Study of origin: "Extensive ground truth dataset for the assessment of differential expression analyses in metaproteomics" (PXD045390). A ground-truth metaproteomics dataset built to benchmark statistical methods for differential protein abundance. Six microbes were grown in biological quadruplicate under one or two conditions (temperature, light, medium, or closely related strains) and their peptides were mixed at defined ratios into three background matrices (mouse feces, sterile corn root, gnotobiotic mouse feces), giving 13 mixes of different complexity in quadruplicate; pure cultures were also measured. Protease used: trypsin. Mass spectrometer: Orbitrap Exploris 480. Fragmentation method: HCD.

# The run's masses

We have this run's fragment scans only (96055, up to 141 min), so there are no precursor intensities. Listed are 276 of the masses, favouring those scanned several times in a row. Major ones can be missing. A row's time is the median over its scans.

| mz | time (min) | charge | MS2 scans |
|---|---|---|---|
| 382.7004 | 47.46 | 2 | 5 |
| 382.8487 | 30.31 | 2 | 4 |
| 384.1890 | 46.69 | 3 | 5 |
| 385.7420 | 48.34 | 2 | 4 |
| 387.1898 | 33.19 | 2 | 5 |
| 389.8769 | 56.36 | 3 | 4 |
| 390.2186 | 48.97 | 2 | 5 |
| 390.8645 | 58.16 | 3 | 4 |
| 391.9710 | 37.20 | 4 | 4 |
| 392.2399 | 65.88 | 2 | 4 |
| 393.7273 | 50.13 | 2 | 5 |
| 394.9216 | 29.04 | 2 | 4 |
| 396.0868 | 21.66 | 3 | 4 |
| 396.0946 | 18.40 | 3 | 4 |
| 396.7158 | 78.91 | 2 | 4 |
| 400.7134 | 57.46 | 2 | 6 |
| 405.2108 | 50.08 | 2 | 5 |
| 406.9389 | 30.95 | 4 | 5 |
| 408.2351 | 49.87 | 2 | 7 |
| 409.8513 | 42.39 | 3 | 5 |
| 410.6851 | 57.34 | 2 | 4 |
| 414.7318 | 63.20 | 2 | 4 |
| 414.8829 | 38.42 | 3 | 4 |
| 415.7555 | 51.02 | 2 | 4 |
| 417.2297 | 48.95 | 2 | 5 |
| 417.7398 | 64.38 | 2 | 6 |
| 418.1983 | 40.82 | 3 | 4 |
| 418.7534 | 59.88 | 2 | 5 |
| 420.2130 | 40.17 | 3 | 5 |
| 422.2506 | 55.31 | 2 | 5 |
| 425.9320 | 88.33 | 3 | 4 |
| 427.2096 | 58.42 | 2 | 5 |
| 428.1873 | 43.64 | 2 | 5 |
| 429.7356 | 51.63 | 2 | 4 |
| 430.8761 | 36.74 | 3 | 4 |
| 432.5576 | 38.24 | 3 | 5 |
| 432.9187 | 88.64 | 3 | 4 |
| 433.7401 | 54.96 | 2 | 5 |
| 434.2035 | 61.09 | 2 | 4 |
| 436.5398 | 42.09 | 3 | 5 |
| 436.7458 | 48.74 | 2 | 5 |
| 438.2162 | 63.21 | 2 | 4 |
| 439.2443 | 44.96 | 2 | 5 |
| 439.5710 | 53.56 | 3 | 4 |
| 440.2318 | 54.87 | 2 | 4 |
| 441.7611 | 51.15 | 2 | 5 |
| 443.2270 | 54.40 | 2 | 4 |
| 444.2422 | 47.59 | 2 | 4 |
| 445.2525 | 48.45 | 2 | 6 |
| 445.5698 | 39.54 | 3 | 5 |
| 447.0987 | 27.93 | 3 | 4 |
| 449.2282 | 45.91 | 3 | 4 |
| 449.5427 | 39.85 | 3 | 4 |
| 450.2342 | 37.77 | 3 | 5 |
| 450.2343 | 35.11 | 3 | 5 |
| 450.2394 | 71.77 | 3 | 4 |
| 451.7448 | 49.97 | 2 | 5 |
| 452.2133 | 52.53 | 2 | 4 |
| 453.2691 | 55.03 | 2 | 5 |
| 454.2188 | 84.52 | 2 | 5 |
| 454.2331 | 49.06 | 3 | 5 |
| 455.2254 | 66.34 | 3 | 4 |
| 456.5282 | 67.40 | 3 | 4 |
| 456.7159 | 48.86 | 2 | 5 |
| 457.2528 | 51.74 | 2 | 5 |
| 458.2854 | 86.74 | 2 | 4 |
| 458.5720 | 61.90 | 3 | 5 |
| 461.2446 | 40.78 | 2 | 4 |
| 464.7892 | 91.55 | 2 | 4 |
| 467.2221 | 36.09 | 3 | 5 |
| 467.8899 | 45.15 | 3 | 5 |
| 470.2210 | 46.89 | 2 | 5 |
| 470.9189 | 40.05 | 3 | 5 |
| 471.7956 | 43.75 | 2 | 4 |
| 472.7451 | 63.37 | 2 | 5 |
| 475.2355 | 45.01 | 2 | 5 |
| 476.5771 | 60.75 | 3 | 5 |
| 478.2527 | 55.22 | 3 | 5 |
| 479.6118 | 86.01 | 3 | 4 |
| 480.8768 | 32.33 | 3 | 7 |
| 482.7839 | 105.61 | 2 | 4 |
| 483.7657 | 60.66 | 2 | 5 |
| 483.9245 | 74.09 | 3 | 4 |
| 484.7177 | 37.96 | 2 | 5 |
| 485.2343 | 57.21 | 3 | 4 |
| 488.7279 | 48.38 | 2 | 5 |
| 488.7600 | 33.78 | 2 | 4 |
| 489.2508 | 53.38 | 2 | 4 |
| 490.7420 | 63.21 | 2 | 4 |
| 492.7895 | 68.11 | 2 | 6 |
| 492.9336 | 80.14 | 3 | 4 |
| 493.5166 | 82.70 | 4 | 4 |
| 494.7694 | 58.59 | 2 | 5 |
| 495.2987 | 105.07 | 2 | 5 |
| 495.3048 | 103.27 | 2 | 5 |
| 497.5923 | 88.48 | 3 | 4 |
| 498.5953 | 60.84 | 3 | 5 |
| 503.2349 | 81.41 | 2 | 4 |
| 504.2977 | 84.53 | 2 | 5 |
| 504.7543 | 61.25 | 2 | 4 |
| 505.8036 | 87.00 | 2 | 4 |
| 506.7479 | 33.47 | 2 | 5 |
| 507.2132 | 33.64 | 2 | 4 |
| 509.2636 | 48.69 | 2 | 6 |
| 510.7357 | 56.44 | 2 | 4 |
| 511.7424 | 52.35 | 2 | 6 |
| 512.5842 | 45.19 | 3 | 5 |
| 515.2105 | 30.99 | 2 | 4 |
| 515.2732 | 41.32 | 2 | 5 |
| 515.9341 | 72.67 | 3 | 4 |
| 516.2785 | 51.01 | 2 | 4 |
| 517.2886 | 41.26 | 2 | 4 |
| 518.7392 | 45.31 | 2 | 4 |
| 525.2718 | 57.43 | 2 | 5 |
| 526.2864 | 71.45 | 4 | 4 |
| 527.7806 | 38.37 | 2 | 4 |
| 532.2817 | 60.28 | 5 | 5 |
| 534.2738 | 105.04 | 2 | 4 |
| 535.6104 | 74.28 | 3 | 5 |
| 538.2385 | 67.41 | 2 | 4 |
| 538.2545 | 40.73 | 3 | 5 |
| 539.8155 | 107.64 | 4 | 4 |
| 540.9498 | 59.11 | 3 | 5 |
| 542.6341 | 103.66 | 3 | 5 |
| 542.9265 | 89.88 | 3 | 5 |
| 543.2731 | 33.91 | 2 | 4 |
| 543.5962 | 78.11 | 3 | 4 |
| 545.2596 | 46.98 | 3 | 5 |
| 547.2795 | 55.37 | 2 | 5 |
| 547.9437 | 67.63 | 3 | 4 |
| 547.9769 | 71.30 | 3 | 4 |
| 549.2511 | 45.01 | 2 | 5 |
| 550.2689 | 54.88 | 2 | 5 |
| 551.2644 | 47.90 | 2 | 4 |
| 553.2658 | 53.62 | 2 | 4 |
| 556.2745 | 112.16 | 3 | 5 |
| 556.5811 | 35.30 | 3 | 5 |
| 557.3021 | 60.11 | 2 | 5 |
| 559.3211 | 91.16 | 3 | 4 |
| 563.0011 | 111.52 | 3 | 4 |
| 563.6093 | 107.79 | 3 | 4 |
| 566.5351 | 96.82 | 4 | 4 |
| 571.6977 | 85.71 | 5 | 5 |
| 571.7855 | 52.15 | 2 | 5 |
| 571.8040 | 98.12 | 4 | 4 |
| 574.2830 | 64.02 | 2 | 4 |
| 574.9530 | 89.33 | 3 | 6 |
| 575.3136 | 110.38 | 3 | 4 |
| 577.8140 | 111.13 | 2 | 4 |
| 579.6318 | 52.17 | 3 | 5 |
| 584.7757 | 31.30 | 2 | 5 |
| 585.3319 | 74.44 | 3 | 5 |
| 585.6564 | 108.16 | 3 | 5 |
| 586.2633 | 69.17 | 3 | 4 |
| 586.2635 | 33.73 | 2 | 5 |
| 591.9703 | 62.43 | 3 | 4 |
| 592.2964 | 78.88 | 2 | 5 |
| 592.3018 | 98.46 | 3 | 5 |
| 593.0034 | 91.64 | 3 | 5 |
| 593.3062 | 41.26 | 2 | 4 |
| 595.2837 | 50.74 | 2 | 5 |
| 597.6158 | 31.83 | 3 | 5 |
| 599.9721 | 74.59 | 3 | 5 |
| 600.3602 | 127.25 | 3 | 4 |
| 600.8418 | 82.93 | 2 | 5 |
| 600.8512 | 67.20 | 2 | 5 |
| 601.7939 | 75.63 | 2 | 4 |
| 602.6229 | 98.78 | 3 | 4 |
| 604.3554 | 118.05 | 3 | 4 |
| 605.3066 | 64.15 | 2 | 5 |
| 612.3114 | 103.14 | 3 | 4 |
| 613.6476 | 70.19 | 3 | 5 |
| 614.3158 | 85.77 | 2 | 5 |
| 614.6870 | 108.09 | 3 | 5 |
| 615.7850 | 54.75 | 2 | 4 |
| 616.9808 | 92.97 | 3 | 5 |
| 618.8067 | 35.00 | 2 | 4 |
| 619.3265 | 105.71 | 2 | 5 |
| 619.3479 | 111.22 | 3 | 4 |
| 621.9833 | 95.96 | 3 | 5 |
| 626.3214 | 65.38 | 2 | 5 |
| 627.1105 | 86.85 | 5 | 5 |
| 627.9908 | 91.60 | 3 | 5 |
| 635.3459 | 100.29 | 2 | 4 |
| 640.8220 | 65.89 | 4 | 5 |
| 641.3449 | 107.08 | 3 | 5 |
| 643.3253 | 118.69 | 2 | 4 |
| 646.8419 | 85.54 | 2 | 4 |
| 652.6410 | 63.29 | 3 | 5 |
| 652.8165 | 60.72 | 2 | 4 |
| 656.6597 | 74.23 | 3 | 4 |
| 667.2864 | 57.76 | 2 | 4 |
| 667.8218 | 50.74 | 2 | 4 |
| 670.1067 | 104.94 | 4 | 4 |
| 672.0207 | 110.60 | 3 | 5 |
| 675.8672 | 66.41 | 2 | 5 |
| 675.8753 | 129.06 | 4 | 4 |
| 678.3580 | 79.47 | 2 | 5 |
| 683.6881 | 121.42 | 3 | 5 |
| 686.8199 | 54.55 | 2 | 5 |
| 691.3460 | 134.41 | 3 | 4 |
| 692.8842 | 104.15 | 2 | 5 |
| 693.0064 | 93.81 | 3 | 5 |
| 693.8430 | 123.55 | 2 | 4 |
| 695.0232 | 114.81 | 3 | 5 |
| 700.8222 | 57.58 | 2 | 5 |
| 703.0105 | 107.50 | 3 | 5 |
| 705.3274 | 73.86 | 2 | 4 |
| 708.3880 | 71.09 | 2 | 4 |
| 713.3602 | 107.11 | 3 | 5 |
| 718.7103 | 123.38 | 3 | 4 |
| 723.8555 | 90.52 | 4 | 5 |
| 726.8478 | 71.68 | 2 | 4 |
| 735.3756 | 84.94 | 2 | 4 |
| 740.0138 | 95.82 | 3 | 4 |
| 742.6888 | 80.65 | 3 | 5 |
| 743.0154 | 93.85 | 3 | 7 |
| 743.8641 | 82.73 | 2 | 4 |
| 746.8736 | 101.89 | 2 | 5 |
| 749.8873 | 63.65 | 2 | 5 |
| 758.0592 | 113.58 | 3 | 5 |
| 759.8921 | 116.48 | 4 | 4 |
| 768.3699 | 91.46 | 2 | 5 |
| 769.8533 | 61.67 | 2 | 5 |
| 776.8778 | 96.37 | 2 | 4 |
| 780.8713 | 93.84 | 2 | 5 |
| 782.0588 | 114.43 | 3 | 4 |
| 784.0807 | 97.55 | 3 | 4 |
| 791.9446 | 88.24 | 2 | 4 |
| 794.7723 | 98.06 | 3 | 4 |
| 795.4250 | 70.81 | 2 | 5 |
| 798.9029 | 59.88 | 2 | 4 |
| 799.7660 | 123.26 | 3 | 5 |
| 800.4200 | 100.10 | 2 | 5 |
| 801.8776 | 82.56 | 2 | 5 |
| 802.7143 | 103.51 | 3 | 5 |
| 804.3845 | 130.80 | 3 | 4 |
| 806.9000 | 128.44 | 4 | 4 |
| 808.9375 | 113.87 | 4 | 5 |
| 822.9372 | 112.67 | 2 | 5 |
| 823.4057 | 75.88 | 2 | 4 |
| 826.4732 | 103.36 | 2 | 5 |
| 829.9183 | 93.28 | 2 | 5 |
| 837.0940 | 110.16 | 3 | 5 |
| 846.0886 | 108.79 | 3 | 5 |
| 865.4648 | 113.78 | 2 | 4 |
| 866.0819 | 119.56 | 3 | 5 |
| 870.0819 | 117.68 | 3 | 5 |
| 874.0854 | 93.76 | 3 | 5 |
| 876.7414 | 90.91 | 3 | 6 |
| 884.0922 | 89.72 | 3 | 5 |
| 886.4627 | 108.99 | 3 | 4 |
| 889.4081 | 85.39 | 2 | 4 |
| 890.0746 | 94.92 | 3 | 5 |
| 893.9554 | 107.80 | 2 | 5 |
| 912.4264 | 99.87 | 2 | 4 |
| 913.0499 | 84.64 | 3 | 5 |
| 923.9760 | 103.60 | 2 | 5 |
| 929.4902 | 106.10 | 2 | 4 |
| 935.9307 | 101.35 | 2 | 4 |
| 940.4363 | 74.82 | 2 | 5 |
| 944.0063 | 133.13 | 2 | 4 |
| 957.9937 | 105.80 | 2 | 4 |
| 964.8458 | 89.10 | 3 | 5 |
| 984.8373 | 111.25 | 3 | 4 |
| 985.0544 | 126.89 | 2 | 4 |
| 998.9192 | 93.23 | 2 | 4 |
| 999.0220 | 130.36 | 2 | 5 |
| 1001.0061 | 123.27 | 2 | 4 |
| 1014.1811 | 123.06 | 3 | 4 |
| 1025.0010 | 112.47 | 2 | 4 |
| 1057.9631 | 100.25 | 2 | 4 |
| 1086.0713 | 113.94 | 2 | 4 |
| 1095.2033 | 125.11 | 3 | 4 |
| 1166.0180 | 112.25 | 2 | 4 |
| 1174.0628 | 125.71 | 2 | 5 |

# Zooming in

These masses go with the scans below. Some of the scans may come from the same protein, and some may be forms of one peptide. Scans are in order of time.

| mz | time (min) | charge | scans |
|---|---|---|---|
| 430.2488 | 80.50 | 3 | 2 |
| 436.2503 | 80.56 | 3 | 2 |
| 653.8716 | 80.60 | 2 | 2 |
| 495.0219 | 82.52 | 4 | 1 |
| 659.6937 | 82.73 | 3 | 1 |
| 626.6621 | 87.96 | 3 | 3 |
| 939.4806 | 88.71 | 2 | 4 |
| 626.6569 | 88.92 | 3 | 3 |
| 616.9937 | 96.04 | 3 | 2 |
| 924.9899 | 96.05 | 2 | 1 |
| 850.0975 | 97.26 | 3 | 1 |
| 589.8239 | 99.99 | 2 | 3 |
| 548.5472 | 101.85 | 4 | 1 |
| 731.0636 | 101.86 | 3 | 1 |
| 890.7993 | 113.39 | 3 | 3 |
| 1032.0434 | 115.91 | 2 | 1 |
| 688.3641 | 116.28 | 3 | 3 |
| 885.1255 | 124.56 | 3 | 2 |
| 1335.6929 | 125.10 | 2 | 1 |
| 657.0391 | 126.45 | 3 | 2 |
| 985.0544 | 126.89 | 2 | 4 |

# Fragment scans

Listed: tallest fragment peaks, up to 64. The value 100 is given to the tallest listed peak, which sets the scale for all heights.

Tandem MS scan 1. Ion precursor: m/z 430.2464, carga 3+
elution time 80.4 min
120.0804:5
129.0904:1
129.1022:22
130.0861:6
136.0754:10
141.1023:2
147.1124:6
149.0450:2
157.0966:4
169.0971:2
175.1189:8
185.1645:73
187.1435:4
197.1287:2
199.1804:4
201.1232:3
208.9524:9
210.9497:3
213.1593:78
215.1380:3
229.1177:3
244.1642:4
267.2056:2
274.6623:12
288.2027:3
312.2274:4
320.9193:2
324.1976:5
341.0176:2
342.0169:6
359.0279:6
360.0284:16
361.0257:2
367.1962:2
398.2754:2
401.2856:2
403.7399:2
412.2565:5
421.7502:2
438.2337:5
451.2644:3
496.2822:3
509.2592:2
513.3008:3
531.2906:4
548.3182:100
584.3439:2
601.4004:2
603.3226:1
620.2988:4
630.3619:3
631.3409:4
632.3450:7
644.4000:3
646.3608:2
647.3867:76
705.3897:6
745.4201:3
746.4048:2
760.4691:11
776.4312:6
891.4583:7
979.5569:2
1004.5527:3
Peak identities:
129.1022	y1-H2O
136.0754	immonium Y
891.4583	y9
147.1124	y1
705.3897	y7
776.4312	y8
130.0861	y1-NH3
438.2337	y4
513.3008	b5
1004.5527	y10
496.2822	b5-NH3
367.1962	y3
398.2754	b4
584.3439	b6
169.0971	b2-NH3
979.5569	b11
First choice: KGVLDALT(-18.01)AAGYK (tentative)

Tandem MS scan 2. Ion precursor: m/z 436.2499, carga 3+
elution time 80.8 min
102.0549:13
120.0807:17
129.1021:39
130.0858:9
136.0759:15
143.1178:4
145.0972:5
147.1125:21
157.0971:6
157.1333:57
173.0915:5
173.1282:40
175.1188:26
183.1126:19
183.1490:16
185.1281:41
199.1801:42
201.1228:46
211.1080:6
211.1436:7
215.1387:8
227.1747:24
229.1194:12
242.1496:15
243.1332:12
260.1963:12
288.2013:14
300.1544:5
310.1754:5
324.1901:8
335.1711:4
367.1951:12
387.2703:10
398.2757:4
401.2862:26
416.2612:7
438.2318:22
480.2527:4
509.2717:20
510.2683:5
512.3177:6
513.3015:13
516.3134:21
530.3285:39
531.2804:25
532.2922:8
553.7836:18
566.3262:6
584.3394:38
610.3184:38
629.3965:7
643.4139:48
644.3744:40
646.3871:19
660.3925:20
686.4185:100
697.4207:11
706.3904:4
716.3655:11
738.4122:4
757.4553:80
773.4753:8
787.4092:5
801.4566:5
Peak identities:
129.1021	y1-H2O
610.3184	y6
584.3394	b6
438.2318	y4
147.1125	y1
509.2717	y5
136.0759	immonium Y
513.3015	b5
367.1951	y3
697.4207	b7
130.0858	y1-NH3
566.3262	b6-H2O
211.1080	y4-NH3 2+
310.1754	y2
398.2757	b4
First choice: KGVLDALTAAGYK (confident)

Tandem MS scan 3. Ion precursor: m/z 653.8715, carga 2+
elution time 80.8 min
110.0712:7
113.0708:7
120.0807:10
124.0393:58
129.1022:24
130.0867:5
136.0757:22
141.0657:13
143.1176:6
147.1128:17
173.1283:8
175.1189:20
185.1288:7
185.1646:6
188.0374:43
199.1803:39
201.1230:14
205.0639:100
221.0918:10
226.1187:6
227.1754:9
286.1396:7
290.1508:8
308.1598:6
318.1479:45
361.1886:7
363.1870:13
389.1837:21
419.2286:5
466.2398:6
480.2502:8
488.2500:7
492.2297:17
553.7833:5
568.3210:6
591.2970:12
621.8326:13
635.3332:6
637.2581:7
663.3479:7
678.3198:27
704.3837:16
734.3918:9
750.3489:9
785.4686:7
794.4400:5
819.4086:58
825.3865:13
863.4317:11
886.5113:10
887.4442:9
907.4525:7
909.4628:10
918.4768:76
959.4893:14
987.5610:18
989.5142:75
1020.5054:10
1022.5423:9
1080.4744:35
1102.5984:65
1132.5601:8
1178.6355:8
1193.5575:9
Peak identities:
129.1022	y1-H2O
136.0757	immonium Y
147.1128	y1
909.4628	y9
1022.5423	y10
1178.6355	y12
794.4400	y8
130.0867	y1-NH3
First choice: KGVLDALTAAGYK (fairly confident)
Further peaks fit a co-eluting peptide: GM(+15.99)LAVDLVESEK, 2+, precursor 653.83. Ions: b2 205.0639, b3 318.1479, y3 363.1870, b4 389.1837, b5 488.2500, y4 492.2297, y5 591.2970, y6 704.3837, y7 819.4086, y8 918.4768, y9 989.5142, y10 1102.5984

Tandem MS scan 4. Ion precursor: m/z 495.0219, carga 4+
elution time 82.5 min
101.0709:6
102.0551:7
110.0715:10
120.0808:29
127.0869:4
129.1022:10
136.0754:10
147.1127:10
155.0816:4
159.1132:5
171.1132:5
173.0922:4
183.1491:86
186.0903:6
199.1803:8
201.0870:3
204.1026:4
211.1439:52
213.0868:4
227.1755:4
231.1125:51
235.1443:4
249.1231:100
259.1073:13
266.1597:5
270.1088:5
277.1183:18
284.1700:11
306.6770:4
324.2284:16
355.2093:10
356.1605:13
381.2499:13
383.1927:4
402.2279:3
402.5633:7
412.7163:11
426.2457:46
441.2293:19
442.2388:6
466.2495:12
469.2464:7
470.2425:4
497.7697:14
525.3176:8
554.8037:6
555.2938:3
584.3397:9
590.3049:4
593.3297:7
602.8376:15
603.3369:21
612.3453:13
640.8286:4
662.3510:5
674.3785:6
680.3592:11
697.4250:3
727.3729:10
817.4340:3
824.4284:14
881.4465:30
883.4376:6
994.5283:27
Against scan 2, this peptide measures about 670.33 Da heavier. The peaks in common include scan 2's b6, b7 and y1.
Peak identities:
381.2499	b4-NH3
147.1127	y1
129.1022	y1-H2O
136.0754	immonium Y
584.3397	b6
102.0551	immonium E
640.8286	y12 2+
590.3049	y11 2+
817.4340	y7
697.4250	b7
First choice: KGVLDALTAAGYKEGENLK (fairly confident)
Further peaks fit a co-eluting peptide: EFPILGPDSVAAHK, 3+, precursor 494.26. Ions: b2 277.1183, y2 284.1700, y3 355.2093, y4 426.2457, y5 525.3176, y6 612.3453, y7 727.3729, y8 824.4284, y9 881.4465, y10 994.5283

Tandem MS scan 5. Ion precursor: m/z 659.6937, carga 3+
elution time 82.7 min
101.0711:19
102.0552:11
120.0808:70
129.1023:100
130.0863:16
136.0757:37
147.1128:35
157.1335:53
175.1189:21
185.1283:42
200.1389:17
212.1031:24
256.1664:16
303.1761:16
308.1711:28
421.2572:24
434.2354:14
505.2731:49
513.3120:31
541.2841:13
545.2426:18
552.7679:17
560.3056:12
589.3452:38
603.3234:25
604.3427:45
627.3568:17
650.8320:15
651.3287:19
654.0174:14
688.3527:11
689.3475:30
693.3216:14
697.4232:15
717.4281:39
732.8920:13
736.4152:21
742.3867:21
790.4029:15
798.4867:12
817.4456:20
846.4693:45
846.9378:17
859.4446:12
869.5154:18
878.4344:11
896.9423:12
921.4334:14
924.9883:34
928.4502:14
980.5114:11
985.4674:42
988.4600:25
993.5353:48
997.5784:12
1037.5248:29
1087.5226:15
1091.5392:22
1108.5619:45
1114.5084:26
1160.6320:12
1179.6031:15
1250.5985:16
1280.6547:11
The same neutral mass as scan 4, at another charge and at about the same time. Recurring here: that scan's b7, y1 and y7.
Peak identities:
129.1023	y1-H2O
1108.5619	y10
136.0757	immonium Y
147.1128	y1
924.9883	y18 2+
513.3120	b5
689.3475	y6
1037.5248	y9
1091.5392	y10-NH3
817.4456	y7
869.5154	b9
846.9378	y16 2+
130.0863	y1-NH3
790.4029	y15 2+
1179.6031	y11
697.4232	b7
654.0174	parent-NH3 3+
732.8920	y14 2+
560.3056	y5
997.5784	b11
798.4867	b8
859.4446	b17 2+
1160.6320	b12
1280.6547	y12
102.0552	immonium E
688.3527	y13-H2O 2+
980.5114	y8
First choice: KGVLDALTAAGYKEGENLK (confident)
Further peaks fit a co-eluting peptide: GHIIPAFQEGGEDNPLGAR, 3+, precursor 660.00. Ions: y1 175.1189, y3 303.1761, b3 308.1711, b4 421.2572, b6 589.3452, y6 627.3568, b7 736.4152, y7 742.3867, y9 928.4502, y10 985.4674, y11 1114.5084

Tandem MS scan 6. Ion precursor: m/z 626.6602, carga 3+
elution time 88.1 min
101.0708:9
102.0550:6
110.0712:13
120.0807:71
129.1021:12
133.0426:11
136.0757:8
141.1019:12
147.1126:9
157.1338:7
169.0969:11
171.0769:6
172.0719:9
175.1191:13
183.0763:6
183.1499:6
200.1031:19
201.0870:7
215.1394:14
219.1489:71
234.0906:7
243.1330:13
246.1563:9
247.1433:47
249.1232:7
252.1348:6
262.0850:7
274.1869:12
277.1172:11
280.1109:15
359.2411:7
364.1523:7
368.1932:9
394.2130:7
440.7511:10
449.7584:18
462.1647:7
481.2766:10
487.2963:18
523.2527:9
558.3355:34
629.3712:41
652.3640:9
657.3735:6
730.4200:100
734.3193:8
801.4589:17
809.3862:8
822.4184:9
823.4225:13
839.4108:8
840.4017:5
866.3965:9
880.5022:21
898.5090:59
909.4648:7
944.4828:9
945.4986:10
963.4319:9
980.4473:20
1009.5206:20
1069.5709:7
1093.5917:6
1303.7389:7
Peak identities:
730.4200	y7
120.0807	immonium F
219.1489	a2
898.5090	y9
247.1433	b2
629.3712	y6
558.3355	y5
880.5022	y9-H2O
980.4473	b9
200.1031	AQ internal
449.7584	y9 2+
487.2963	y4
801.4589	y8
175.1191	y1
141.1019	PA-CO internal
169.0969	PA internal
277.1172	FE internal
440.7511	y9-H2O 2+
101.0708	immonium Q
866.3965	b8
963.4319	b9-NH3
172.0719	GN internal
246.1563	y2
523.2527	b4
809.3862	b7
249.1232	FE-CO internal
359.2411	y3
364.1523	FES internal
394.2130	b3
1069.5709	y11
102.0550	immonium E
First choice: FVFESAQGNPATAAQIAR (fairly confident)

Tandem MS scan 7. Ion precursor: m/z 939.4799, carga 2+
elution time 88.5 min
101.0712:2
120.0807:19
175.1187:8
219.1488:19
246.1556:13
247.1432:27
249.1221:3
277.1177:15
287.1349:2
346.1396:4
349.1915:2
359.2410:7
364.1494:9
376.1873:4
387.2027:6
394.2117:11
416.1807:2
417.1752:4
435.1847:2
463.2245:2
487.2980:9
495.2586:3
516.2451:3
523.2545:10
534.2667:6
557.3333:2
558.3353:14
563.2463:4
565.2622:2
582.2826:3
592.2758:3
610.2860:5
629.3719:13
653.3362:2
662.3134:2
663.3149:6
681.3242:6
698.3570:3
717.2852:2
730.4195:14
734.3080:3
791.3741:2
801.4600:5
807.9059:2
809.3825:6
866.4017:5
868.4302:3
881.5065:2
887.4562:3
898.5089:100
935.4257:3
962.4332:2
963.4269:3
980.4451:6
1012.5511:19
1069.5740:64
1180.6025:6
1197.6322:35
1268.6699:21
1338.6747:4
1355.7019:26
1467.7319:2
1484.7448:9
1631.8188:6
The same neutral mass as scan 6, in a different charge state and at about the same time. The peaks in common include that scan's y3, y4, y5, y6, y7, y8, y9 and y11.
Peak identities:
898.5089	y9
1069.5740	y11
1197.6322	y12
247.1432	b2
1355.7019	y14
1268.6699	y13
219.1488	a2
120.0807	immonium F
1012.5511	y10
277.1177	FE internal
558.3353	y5
730.4195	y7
629.3719	y6
246.1556	y2
394.2117	b3
523.2545	b4
364.1494	FES internal
1484.7448	y15
487.2980	y4
175.1187	y1
359.2410	y3
809.3825	b7
980.4451	b9
663.3149	b6-H2O
681.3242	b6
1180.6025	y12-NH3
1631.8188	y16
801.4600	y8
610.2860	b5
866.4017	b8
346.1396	FES-H2O internal
1338.6747	y14-NH3
376.1873	VFE internal
249.1221	FE-CO internal
963.4269	b9-NH3
495.2586	a4
592.2758	b5-H2O
287.1349	SAQ internal
435.1847	FESA internal
791.3741	b7-H2O
962.4332	b9-H2O
101.0712	immonium Q
First choice: FVFESAQGNPATAAQIAR (confident)

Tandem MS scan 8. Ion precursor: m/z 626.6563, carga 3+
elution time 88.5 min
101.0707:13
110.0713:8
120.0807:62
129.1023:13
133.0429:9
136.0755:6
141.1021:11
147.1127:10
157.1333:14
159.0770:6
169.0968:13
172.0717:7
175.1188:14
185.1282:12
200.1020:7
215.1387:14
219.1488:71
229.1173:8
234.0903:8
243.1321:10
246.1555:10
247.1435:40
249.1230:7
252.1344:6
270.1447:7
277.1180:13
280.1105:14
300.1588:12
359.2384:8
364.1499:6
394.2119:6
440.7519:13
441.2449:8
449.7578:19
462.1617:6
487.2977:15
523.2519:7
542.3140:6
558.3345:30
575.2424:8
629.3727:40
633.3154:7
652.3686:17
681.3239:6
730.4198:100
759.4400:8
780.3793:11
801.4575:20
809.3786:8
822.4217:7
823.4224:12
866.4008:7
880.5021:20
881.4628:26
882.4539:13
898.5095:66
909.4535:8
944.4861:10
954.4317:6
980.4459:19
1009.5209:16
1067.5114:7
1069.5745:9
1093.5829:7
Same neutral mass as scan 7, at another charge and at about the same time. Recurring here: scan 7's y3, y4, y5, y6, y7, y8, y9 and y11.
Peak identities:
730.4198	y7
219.1488	a2
898.5095	y9
120.0807	immonium F
247.1435	b2
629.3727	y6
558.3345	y5
880.5021	y9-H2O
801.4575	y8
449.7578	y9 2+
980.4459	b9
487.2977	y4
175.1188	y1
157.1333	IA-CO internal
169.0968	PA internal
101.0707	immonium Q
440.7519	y9-H2O 2+
277.1180	FE internal
185.1282	IA internal
141.1021	PA-CO internal
246.1555	y2
1069.5745	y11
359.2384	y3
441.2449	y9-NH3 2+
809.3786	b7
866.4008	b8
200.1020	AQ internal
523.2519	b4
249.1230	FE-CO internal
172.0717	GN internal
270.1447	PAT internal
394.2119	b3
252.1344	PAT-H2O internal
681.3239	b6
364.1499	FES internal
159.0770	SA internal
First choice: FVFESAQGNPATAAQIAR (confident)

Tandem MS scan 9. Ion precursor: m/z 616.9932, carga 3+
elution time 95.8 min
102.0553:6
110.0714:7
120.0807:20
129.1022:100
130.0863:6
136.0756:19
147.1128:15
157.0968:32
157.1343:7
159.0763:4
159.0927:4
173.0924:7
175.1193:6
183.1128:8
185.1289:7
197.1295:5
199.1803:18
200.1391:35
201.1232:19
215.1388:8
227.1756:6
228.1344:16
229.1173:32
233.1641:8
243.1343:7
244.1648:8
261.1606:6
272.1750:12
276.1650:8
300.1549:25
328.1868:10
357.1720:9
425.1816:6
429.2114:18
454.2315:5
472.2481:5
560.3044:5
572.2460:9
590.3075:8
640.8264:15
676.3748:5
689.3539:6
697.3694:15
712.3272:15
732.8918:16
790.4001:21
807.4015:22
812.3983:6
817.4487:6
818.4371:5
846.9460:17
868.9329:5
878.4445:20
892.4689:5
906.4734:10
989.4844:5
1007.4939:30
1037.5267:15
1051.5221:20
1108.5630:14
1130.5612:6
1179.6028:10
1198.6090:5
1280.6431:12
Compared with scan 4, the neutral mass is about 128.10 Da lighter. The peaks in common include scan 4's y1, y7, y11 2+ and y12 2+.
Peak identities:
129.1022	a2
157.0968	b2
300.1549	LDA internal
790.4001	y15 2+
136.0756	immonium Y
846.9460	y16 2+
732.8918	y14 2+
1037.5267	y9
147.1128	y1
640.8264	y12 2+
697.3694	y13 2+
1108.5630	y10
1280.6431	y12
1179.6028	y11
328.1868	VLD internal
590.3075	y11 2+
817.4487	y7
689.3539	y6
102.0553	immonium E
130.0863	y1-NH3
560.3044	y5
First choice: GVLDALTAAGYKEGENLK (confident)

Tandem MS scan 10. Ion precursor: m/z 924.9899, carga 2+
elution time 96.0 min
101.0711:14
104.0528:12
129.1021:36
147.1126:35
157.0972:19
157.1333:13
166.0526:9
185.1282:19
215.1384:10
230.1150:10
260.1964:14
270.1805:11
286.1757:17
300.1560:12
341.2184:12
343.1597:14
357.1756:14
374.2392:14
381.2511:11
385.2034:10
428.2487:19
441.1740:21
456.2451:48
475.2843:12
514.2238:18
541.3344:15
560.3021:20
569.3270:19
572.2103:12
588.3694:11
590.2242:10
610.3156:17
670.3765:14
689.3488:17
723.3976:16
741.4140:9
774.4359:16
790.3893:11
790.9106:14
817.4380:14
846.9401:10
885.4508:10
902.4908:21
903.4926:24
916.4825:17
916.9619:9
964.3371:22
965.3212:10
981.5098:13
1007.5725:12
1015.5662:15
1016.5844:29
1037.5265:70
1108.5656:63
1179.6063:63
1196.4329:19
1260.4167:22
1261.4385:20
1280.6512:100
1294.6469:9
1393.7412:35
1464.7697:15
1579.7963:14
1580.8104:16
The same neutral mass as scan 9, at another charge and at about the same time. Recurring here: scan 9's y6, y7, y9, y10, y11, y12, y15 2+ and y16 2+.
Peak identities:
1280.6512	y12
1037.5265	y9
1108.5656	y10
1179.6063	y11
456.2451	b5
129.1021	a2
1393.7412	y13
147.1126	y1
560.3021	y5
569.3270	b6
157.0972	b2
428.2487	a5
689.3488	y6
916.4825	parent-NH3 2+
723.3976	b8-H2O
1580.8104	y15 isotope
541.3344	a6
1464.7697	y14
670.3765	b7
374.2392	y3
817.4380	y7
1579.7963	y15
260.1964	y2
357.1756	ENL internal
300.1560	LDA internal
270.1805	b3
790.3893	y15 2+
385.2034	b4
846.9401	y16 2+
215.1384	LT internal
741.4140	b8
First choice: GVLDALTAAGYKEGENLK (confident)
Further peaks fit a co-eluting peptide: LATIVQTHAAGPYSDTQIQADIQSIK, 3+, precursor 923.82. Ions: b2 185.1282, b3 286.1757, y4 475.2843, y5 588.3694, y7 774.4359, y8 902.4908

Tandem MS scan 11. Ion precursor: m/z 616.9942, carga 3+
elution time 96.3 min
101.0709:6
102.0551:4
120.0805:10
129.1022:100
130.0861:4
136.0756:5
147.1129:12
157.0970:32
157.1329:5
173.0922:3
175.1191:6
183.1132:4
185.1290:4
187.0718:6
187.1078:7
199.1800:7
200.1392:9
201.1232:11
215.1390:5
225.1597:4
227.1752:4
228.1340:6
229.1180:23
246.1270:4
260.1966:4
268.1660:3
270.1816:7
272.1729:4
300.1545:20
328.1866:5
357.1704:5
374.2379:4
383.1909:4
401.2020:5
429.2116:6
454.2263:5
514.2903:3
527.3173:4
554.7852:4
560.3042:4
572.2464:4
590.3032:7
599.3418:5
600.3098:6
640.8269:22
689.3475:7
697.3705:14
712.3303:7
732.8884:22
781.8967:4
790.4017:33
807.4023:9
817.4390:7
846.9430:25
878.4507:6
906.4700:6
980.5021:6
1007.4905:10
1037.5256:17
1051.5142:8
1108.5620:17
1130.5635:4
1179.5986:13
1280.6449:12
The same precursor as scan 9 and at about the same time. Shared peaks include scan 9's y11, y11 2+, y12, y12 2+, y13 2+, y14 2+, y15 2+ and y16 2+.
Peak identities:
129.1022	a2
790.4017	y15 2+
157.0970	b2
846.9430	y16 2+
229.1180	LD internal
732.8884	y14 2+
640.8269	y12 2+
300.1545	LDA internal
1037.5256	y9
1108.5620	y10
697.3705	y13 2+
1179.5986	y11
1280.6449	y12
147.1129	y1
201.1232	LD-CO internal
200.1392	NL-CO internal
689.3475	y6
590.3032	y11 2+
817.4390	y7
270.1816	b3
228.1340	NL internal
187.0718	DA internal
980.5021	y8
136.0756	immonium Y
328.1866	VLD internal
215.1390	LT internal
157.1329	AL-CO internal
401.2020	DALT internal
554.7852	y10 2+
560.3042	y5
130.0861	y1-NH3
374.2379	y3
102.0551	immonium E
260.1966	y2
185.1290	AL internal
173.0922	TA internal
First choice: GVLDALTAAGYKEGENLK (confident)

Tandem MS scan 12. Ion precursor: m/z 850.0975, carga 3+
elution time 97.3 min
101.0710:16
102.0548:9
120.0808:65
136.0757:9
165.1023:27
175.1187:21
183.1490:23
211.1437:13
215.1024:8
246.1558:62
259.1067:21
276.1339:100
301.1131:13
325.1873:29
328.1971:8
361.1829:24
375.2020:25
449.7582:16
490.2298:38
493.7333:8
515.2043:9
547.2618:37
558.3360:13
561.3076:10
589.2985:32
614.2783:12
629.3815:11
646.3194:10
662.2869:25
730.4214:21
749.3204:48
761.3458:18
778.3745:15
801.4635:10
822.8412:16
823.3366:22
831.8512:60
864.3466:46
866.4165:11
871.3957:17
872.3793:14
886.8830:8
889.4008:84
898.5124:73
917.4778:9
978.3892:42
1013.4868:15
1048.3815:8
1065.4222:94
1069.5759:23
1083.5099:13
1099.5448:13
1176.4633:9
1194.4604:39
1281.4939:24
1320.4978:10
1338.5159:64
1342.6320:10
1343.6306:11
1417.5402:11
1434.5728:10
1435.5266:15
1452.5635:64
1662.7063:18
Compared with scan 6, this peptide measures about 670.31 Da heavier. The peaks in common include that scan's y2, y5, y6, y7, y8, y9, y9 2+ and y11.
Peak identities:
898.5124	y9
120.0808	immonium F
246.1558	y2
1069.5759	y11
730.4214	y7
175.1187	y1
101.0710	immonium Q
449.7582	y9 2+
301.1131	GEN internal
558.3360	y5
629.3815	y6
801.4635	y8
917.4778	b8
102.0548	a1
First choice: EGENLKFVFESAQGNPATAAQIAR (fairly confident)
Further peaks fit a co-eluting peptide: FQVDVGDQPLNGSESNDSDWDAR, 3+, precursor 851.04. Ions: b2 276.1339, y3 361.1829, b3 375.2020, b4 490.2298, y4 547.2618, b5 589.2985, b6 646.3194, y5 662.2869, y6 749.3204, b7 761.3458, y7 864.3466, b8 889.4008, y8 978.3892, y9 1065.4222, b10 1099.5448, y10 1194.4604, y11 1281.4939, y12 1338.5159, y13 1452.5635, y15 1662.7063

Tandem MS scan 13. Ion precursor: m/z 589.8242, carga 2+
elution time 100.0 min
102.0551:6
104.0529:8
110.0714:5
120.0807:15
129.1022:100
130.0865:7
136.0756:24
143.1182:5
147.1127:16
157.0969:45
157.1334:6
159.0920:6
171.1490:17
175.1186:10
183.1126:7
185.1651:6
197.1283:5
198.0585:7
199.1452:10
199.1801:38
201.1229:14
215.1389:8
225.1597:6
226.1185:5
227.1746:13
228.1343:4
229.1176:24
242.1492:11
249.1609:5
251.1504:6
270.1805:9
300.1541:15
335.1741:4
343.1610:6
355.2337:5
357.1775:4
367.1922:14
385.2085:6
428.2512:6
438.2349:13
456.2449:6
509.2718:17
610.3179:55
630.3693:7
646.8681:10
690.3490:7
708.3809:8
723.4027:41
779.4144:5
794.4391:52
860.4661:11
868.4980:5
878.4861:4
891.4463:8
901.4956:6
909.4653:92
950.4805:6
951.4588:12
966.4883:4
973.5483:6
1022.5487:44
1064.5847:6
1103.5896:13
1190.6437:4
Relative to scan 2, this peptide measures about 128.09 Da lighter. Shared peaks include that scan's y1, y4, y5 and y6. Moved by the same mass: that scan's b4 to 270.1805 (b3 here), b5 to 385.2085 (b4 here), b6 to 456.2449 (b5 here).
Peak identities:
129.1022	a2
909.4653	y9
610.3179	y6
794.4391	y8
157.0969	b2
1022.5487	y10
723.4027	y7
229.1176	LD internal
136.0756	immonium Y
509.2718	y5
147.1127	y1
300.1541	LDA internal
201.1229	LD-CO internal
438.2349	y4
270.1805	b3
215.1389	LT internal
130.0865	y1-NH3
428.2512	a5
385.2085	b4
456.2449	b5
197.1283	LT-H2O internal
First choice: GVLDALTAAGYK (confident)

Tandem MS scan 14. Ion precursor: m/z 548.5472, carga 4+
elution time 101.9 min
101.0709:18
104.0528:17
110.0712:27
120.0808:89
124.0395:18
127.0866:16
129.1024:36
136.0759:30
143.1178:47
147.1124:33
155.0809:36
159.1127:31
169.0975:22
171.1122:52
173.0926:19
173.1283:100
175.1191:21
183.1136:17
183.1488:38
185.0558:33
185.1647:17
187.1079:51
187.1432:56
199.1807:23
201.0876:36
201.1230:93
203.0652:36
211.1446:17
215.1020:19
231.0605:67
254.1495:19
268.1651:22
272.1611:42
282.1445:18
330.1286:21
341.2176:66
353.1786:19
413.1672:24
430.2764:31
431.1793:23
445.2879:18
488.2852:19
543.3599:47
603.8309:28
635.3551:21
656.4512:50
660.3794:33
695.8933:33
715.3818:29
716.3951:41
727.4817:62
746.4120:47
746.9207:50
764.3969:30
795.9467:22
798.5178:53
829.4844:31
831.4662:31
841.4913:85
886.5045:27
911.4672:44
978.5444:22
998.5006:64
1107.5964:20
Peak identities:
841.4913	y8
231.0605	b2
746.4120	y14 2+
272.1611	TVA internal
203.0652	a2
129.1024	y1-H2O
147.1124	y1
660.3794	y12 2+
695.8933	y13 2+
831.4662	y16 2+
603.8309	y11 2+
110.0712	immonium H
413.1672	b4-H2O
431.1793	b4
978.5444	y9
795.9467	y15 2+
330.1286	b3
1107.5964	y10
254.1495	TVA-H2O internal
445.2879	y4
First choice: DDVTVAVTAIVEHPALDAARK (confident)

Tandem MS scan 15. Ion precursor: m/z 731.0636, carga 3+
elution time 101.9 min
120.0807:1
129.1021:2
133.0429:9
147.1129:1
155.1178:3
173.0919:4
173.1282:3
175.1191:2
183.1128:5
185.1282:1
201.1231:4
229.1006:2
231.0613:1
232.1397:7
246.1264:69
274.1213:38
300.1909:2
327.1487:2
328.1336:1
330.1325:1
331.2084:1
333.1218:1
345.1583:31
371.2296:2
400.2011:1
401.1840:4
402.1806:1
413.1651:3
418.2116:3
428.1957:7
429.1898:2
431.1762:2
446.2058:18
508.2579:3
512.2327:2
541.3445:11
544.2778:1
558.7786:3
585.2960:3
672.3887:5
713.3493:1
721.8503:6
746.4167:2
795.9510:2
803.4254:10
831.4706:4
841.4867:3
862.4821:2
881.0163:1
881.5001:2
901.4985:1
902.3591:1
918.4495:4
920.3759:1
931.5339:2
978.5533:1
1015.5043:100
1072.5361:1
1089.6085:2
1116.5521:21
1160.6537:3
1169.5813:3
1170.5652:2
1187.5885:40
Same neutral mass as scan 14, in a different charge state and at about the same time. The peaks in common include scan 14's b3, b4, y1, y8, y9, y14 2+, y15 2+ and y16 2+.
Peak identities:
831.4706	y16 2+
413.1651	b4-H2O
841.4867	y8
746.4167	y14 2+
431.1762	b4
931.5339	y18 2+
512.2327	b5-H2O
129.1021	y1-H2O
795.9510	y15 2+
881.0163	y17 2+
978.5533	y9
330.1325	b3
231.0613	b2
147.1129	y1
First choice: DDVTVAVTAIVEHPALDAARK (fairly confident)

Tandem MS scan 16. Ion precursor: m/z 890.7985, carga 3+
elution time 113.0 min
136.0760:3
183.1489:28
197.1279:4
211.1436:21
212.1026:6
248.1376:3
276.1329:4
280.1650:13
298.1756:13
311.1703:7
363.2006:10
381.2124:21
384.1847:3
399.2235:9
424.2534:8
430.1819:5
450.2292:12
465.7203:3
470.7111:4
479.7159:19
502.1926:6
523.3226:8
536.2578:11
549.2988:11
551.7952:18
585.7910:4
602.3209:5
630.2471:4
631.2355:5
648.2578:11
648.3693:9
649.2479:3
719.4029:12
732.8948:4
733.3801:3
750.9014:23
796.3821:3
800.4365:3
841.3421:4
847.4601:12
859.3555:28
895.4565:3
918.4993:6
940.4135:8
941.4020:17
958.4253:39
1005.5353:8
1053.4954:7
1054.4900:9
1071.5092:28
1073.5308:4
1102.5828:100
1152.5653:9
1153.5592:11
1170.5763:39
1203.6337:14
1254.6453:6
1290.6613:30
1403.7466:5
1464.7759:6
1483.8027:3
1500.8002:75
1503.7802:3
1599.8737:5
Peak identities:
1102.5828	y11
1500.8002	y15
958.4253	b9
1170.5763	b11
1290.6613	y13
859.3555	b8
183.1489	PI-CO internal
1071.5092	b10
750.9014	y15 2+
211.1436	PI internal
551.7952	y11 2+
941.4020	b9-NH3
1203.6337	y12
298.1756	PIS internal
280.1650	PIS-H2O internal
450.2292	y4
847.4601	y8
719.4029	y7
549.2988	y5
1153.5592	b11-NH3
648.2578	b6
363.2006	y3
399.2235	PIST internal
648.3693	y6
1054.4900	b10-NH3
1152.5653	b11-H2O
940.4135	b9-H2O
523.3226	PNVIV internal
1005.5353	y10
424.2534	PNVI internal
311.1703	PNV internal
1053.4954	b10-H2O
502.1926	b5-NH3
918.4993	y9
212.1026	PN internal
1599.8737	y16
1403.7466	y14
631.2355	b6-NH3
602.3209	y12 2+
841.3421	b8-H2O
197.1279	VP internal
276.1329	b2
630.2471	b6-H2O
800.4365	y16 2+
384.1847	PSAQ internal
248.1376	a2
First choice: QFAGDEPNVIVPISTPSAQAVVSSTR (confident)

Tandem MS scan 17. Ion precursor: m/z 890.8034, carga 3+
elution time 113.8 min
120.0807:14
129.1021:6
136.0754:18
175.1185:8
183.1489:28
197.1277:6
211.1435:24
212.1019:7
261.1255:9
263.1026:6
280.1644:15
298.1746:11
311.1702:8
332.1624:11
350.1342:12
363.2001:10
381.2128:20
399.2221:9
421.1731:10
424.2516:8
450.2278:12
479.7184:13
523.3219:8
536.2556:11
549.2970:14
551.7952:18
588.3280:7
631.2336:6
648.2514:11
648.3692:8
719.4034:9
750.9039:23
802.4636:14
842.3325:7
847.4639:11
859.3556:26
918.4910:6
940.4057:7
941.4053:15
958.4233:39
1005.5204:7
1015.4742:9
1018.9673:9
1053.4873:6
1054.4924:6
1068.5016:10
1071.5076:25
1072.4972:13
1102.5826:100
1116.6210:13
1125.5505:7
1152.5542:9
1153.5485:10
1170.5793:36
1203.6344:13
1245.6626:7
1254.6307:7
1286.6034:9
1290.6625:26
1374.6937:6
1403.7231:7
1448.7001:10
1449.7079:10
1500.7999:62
Same precursor as scan 16. The peaks in common include that scan's y9, y10, y11, y11 2+, y12, y13, y15 and y15 2+.
Peak identities:
1102.5826	y11
1500.7999	y15
958.4233	b9
1170.5793	b11
183.1489	PI-CO internal
1290.6625	y13
859.3556	b8
1071.5076	b10
211.1435	PI internal
750.9039	y15 2+
551.7952	y11 2+
280.1644	PIS-H2O internal
941.4053	b9-NH3
120.0807	immonium F
549.2970	y5
1203.6344	y12
450.2278	y4
847.4639	y8
298.1746	PIS internal
363.2001	y3
1153.5485	b11-NH3
399.2221	PIST internal
719.4034	y7
1152.5542	b11-H2O
424.2516	PNVI internal
523.3219	PNVIV internal
311.1702	PNV internal
175.1185	y1
648.3692	y6
1005.5204	y10
842.3325	b8-NH3
940.4057	b9-H2O
212.1019	PN internal
631.2336	b6-NH3
1054.4924	b10-NH3
1053.4873	b10-H2O
197.1277	VP internal
918.4910	y9
First choice: QFAGDEPNVIVPISTPSAQAVVSSTR (fairly confident)

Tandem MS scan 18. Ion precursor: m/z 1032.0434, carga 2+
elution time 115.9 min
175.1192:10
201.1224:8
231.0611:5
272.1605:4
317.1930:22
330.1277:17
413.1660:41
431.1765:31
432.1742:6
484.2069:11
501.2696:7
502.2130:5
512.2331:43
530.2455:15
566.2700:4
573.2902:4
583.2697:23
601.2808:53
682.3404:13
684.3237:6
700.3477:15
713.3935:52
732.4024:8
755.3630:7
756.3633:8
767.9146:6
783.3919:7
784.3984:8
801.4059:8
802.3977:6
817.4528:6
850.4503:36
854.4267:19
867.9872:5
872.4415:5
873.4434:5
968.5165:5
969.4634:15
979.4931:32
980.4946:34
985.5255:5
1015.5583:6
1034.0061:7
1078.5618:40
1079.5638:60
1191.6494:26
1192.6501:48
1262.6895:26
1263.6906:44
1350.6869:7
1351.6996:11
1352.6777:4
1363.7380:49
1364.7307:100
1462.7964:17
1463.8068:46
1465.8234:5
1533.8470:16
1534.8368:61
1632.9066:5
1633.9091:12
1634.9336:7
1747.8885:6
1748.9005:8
Against scan 14, this peptide measures about 128.09 Da lighter. Recurring here: scan 14's b2, b3 and b4. Moved by the same mass: that scan's y4 to 317.1930 (y3 here), y8 to 713.3935 (y7 here), y9 to 850.4503 (y8 here), y10 to 979.4931 (y9 here).
Peak identities:
601.2808	b6
713.3935	y7
1363.7380	y13
512.2331	b5-H2O
413.1660	b4-H2O
1078.5618	y10
850.4503	y8
980.4946	y9 isotope
979.4931	y9
431.1765	b4
1262.6895	y12
1191.6494	y11
583.2697	b6-H2O
317.1930	y3
854.4267	b9-H2O
1462.7964	y14
330.1277	b3
1533.8470	y15
700.3477	b7
530.2455	b5
682.3404	b7-H2O
1351.6996	b13 isotope
175.1192	y1
201.1224	VT internal
801.4059	b8
783.3919	b8-H2O
1350.6869	b13
873.4434	b9 isotope
872.4415	b9
1632.9066	y16
985.5255	b10
231.0611	b2
272.1605	TVA internal
573.2902	a6
First choice: DDVTVAVTAIVEHPALDAAR (confident)

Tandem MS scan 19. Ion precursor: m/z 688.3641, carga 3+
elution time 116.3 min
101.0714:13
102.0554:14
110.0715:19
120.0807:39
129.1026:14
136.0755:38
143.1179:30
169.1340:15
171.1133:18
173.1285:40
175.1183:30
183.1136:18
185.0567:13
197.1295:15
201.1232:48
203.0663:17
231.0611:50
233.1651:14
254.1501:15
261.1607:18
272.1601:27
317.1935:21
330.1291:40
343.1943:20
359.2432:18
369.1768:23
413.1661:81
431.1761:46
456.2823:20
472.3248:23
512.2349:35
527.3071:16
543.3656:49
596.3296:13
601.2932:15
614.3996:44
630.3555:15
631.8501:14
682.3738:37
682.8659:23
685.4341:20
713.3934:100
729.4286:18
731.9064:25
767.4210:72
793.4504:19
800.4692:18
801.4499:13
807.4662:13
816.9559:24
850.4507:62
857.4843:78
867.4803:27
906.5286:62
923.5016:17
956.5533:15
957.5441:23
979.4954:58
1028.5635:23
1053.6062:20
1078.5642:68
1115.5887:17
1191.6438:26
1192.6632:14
The same neutral mass as scan 18, at another charge and at about the same time. The peaks in common include scan 18's b4, y1, y3, y7, y8, y9, y10 and y11.
Peak identities:
713.3934	y7
413.1661	b4-H2O
767.4210	y15 2+
1078.5642	y10
850.4507	y8
979.4954	y9
231.0611	b2
201.1232	VT internal
431.1761	b4
330.1291	b3
173.1285	VT-CO internal
682.3738	y13 2+
512.2349	b5-H2O
175.1183	y1
143.1179	VA-CO internal
867.4803	y17 2+
272.1601	TVA internal
1191.6438	y11
731.9064	y14 2+
816.9559	y16 2+
317.1935	y3
110.0715	immonium H
171.1133	VA internal
183.1136	VT-H2O internal
203.0663	a2
254.1501	TVA-H2O internal
102.0554	immonium E
631.8501	y12 2+
596.3296	y11 2+
First choice: DDVTVAVTAIVEHPALDAAR (confident)

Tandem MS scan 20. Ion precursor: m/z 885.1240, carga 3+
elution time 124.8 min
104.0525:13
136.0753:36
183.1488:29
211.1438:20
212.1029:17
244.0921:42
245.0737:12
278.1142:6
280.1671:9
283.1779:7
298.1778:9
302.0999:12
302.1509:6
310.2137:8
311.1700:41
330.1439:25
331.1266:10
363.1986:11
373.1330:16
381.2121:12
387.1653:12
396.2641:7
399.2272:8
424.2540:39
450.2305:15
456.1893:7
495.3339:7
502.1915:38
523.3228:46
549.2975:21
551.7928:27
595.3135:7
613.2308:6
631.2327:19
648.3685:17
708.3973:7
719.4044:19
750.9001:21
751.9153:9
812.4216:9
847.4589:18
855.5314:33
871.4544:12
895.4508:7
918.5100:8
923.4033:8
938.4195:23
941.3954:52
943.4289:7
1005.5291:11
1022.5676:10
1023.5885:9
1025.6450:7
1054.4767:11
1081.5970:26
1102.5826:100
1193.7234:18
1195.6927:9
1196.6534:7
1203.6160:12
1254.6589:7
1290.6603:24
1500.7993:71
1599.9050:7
Compared with scan 16, the neutral mass is about 17.02 Da lighter. Recurring here: scan 16's y8, y10, y11, y11 2+, y12, y13, y15 and y15 2+. Shifted by that mass: that scan's b6 to 631.2327, b9 to 941.3954, b10 to 1054.4767.
Peak identities:
1102.5826	y11
1500.7993	y15
941.3954	b9
523.3228	PNVIV internal
244.0921	AGD internal
311.1700	PNV internal
424.2540	PNVI internal
502.1915	b5
183.1488	PI-CO internal
551.7928	y11 2+
330.1439	b3
1290.6603	y13
549.2975	y5
750.9001	y15 2+
211.1438	PI internal
719.4044	y7
631.2327	b6
847.4589	y8
212.1029	PN internal
648.3685	y6
373.1330	AGDE internal
450.2305	y4
387.1653	b4
1203.6160	y12
245.0737	DE internal
302.0999	GDE internal
363.1986	y3
1054.4767	b10
1005.5291	y10
298.1778	PIS internal
280.1671	PIS-H2O internal
310.2137	IVP internal
302.1509	a3
613.2308	b6-H2O
First choice: (-17.03)-QFAGDEPNVIVPISTPSAQAVVSSTR (confident)

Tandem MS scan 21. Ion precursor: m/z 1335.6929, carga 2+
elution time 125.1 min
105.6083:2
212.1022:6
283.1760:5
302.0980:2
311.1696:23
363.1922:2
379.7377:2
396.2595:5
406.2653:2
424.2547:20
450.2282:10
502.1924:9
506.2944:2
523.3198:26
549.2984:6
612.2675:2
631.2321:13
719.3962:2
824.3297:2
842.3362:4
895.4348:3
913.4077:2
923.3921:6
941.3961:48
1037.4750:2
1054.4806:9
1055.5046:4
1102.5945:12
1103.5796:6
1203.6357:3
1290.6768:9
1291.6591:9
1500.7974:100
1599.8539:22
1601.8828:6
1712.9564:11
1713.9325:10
Same neutral mass as scan 16, at another charge, but 12 min later. The peaks in common include that scan's y4, y5, y7, y11, y12, y13, y15 and y16.
Peak identities:
1500.7974	y15
941.3961	b9-NH3
523.3198	PNVIV internal
311.1696	PNV internal
1599.8539	y16
424.2547	PNVI internal
631.2321	b6-NH3
1102.5945	y11
1712.9564	y17
450.2282	y4
1290.6768	y13
502.1924	b5-NH3
1054.4806	b10-NH3
549.2984	y5
212.1022	PN internal
842.3362	b8-NH3
1203.6357	y12
302.0980	GDE internal
363.1922	y3
719.3962	y7
First choice: QFAGDEPNVIVPISTPSAQAVVSSTR (fairly confident)

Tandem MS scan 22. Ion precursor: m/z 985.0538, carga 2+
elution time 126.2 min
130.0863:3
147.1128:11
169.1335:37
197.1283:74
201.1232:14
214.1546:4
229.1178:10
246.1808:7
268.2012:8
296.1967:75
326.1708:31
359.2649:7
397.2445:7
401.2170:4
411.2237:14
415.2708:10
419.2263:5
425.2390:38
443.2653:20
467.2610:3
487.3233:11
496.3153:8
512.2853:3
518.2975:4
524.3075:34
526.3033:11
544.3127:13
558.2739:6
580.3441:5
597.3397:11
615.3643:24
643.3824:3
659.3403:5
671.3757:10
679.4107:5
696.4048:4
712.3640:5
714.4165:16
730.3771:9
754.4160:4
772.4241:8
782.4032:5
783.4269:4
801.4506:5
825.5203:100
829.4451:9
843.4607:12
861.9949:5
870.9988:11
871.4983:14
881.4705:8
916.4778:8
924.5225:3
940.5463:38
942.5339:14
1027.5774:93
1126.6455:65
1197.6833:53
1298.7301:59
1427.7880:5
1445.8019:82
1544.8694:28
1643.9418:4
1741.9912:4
Peak identities:
825.5203	y8
1027.5774	y10
1445.8019	y14
296.1967	PVV internal
197.1283	PV internal
1126.6455	y11
1298.7301	y13
1197.6833	y12
425.2390	b4
940.5463	y9
169.1335	PV-CO internal
524.3075	b5
326.1708	b3
1544.8694	y15
443.2653	PVVF internal
942.5339	b9
201.1232	a2
871.4983	y17 2+ isotope
544.3127	PVVFT internal
843.4607	b8
147.1128	y1
870.9988	y17 2+
487.3233	y4
671.3757	b6
229.1178	b2
496.3153	a5
772.4241	b7
246.1808	y2
397.2445	a4
359.2649	y3
580.3441	PLGAQL internal
419.2263	VFTA internal
861.9949	y17-H2O 2+
1427.7880	y14-H2O
754.4160	b7-H2O
1643.9418	y16
467.2610	PLGAQ internal
924.5225	b9-H2O
130.0863	y1-NH3
643.3824	a6
First choice: DIPVVFTAVSDPLGAQLVK (confident)

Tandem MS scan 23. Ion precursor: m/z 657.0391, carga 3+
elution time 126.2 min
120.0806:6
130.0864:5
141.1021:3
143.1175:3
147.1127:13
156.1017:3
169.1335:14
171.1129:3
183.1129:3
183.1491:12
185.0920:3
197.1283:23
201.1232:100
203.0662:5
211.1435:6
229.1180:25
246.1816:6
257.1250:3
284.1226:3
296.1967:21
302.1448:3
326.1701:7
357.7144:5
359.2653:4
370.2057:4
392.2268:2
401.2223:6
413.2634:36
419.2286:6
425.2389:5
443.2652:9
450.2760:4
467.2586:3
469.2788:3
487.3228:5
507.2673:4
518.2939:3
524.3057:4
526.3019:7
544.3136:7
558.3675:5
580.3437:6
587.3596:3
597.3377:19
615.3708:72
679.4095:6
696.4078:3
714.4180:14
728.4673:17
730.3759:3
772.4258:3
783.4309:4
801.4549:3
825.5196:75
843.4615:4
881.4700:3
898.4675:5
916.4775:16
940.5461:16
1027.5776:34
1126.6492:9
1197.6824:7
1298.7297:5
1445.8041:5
Same neutral mass as scan 22, at another charge and at about the same time. Shared peaks include that scan's y4, y8, y9, y10, y11, y12, y13 and y14.
Peak identities:
201.1232	a2
825.5196	y8
413.2634	y8 2+
1027.5776	y10
229.1180	b2
197.1283	PV internal
296.1967	PVV internal
728.4673	y7
940.5461	y9
169.1335	PV-CO internal
147.1127	y1
183.1491	IP-CO internal
443.2652	PVVF internal
1126.6492	y11
544.3136	PVVFT internal
326.1701	b3
1197.6824	y12
419.2286	VFTA internal
246.1816	y2
580.3437	PLGAQL internal
211.1435	IP internal
120.0806	immonium F
1298.7297	y13
130.0864	y1-NH3
203.0662	SD internal
487.3228	y4
1445.8041	y14
425.2389	b4
370.2057	LGAQ internal
524.3057	b5
359.2653	y3
843.4615	b8
467.2586	PLGAQ internal
257.1250	GAQ internal
772.4258	b7
143.1175	AV-CO internal
171.1129	AV internal
First choice: DIPVVFTAVSDPLGAQLVK (confident)

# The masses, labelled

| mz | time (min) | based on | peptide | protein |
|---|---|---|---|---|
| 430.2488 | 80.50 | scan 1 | KGVLDALT(-18.01)AAGYK (only a guess) | Conserved hypothetical exported protein (Q1MAN3), if the peptide is right |
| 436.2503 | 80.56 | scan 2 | KGVLDALTAAGYK | Conserved hypothetical exported protein (Q1MAN3) |
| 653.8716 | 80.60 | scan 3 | KGVLDALTAAGYK | Conserved hypothetical exported protein (Q1MAN3) |
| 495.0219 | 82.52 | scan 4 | KGVLDALTAAGYKEGENLK | Conserved hypothetical exported protein (Q1MAN3) |
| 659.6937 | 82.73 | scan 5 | KGVLDALTAAGYKEGENLK | Conserved hypothetical exported protein (Q1MAN3) |
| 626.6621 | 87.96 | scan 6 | FVFESAQGNPATAAQIAR | Conserved hypothetical exported protein (Q1MAN3) |
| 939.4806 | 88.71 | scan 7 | FVFESAQGNPATAAQIAR | Conserved hypothetical exported protein (Q1MAN3) |
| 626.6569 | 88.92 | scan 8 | FVFESAQGNPATAAQIAR | Conserved hypothetical exported protein (Q1MAN3) |
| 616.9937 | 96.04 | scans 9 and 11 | GVLDALTAAGYKEGENLK | Conserved hypothetical exported protein (Q1MAN3) |
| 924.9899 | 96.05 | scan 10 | GVLDALTAAGYKEGENLK | Conserved hypothetical exported protein (Q1MAN3) |
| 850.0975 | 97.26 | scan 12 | EGENLKFVFESAQGNPATAAQIAR | Conserved hypothetical exported protein (Q1MAN3) |
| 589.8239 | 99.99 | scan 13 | GVLDALTAAGYK | Conserved hypothetical exported protein (Q1MAN3) |
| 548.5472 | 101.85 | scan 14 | DDVTVAVTAIVEHPALDAARK | Conserved hypothetical exported protein (Q1MAN3) |
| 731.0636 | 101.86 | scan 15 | DDVTVAVTAIVEHPALDAARK | Conserved hypothetical exported protein (Q1MAN3) |
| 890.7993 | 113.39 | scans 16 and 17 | QFAGDEPNVIVPISTPSAQAVVSSTR | Conserved hypothetical exported protein (Q1MAN3) |
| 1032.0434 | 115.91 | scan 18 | DDVTVAVTAIVEHPALDAAR | Conserved hypothetical exported protein (Q1MAN3) |
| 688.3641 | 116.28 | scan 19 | DDVTVAVTAIVEHPALDAAR | Conserved hypothetical exported protein (Q1MAN3) |
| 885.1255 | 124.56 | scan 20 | (-17.03)-QFAGDEPNVIVPISTPSAQAVVSSTR | Conserved hypothetical exported protein (Q1MAN3) |
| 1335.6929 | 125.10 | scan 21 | QFAGDEPNVIVPISTPSAQAVVSSTR | Conserved hypothetical exported protein (Q1MAN3) |
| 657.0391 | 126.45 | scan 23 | DIPVVFTAVSDPLGAQLVK | Conserved hypothetical exported protein (Q1MAN3) |
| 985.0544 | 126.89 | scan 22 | DIPVVFTAVSDPLGAQLVK | Conserved hypothetical exported protein (Q1MAN3) |

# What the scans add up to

- Scans 2, 3, 4, 5, 6, 7, 8, 9, 10, 11, 12, 13, 14, 15, 16, 17, 18, 19, 20, 21, 22 and 23: 10 peptides of Conserved hypothetical exported protein (RL4521, Q1MAN3, Rhizobium johnstonii). These scans cover residues 21-122 of its 317 residues. Scan 1 may belong here too.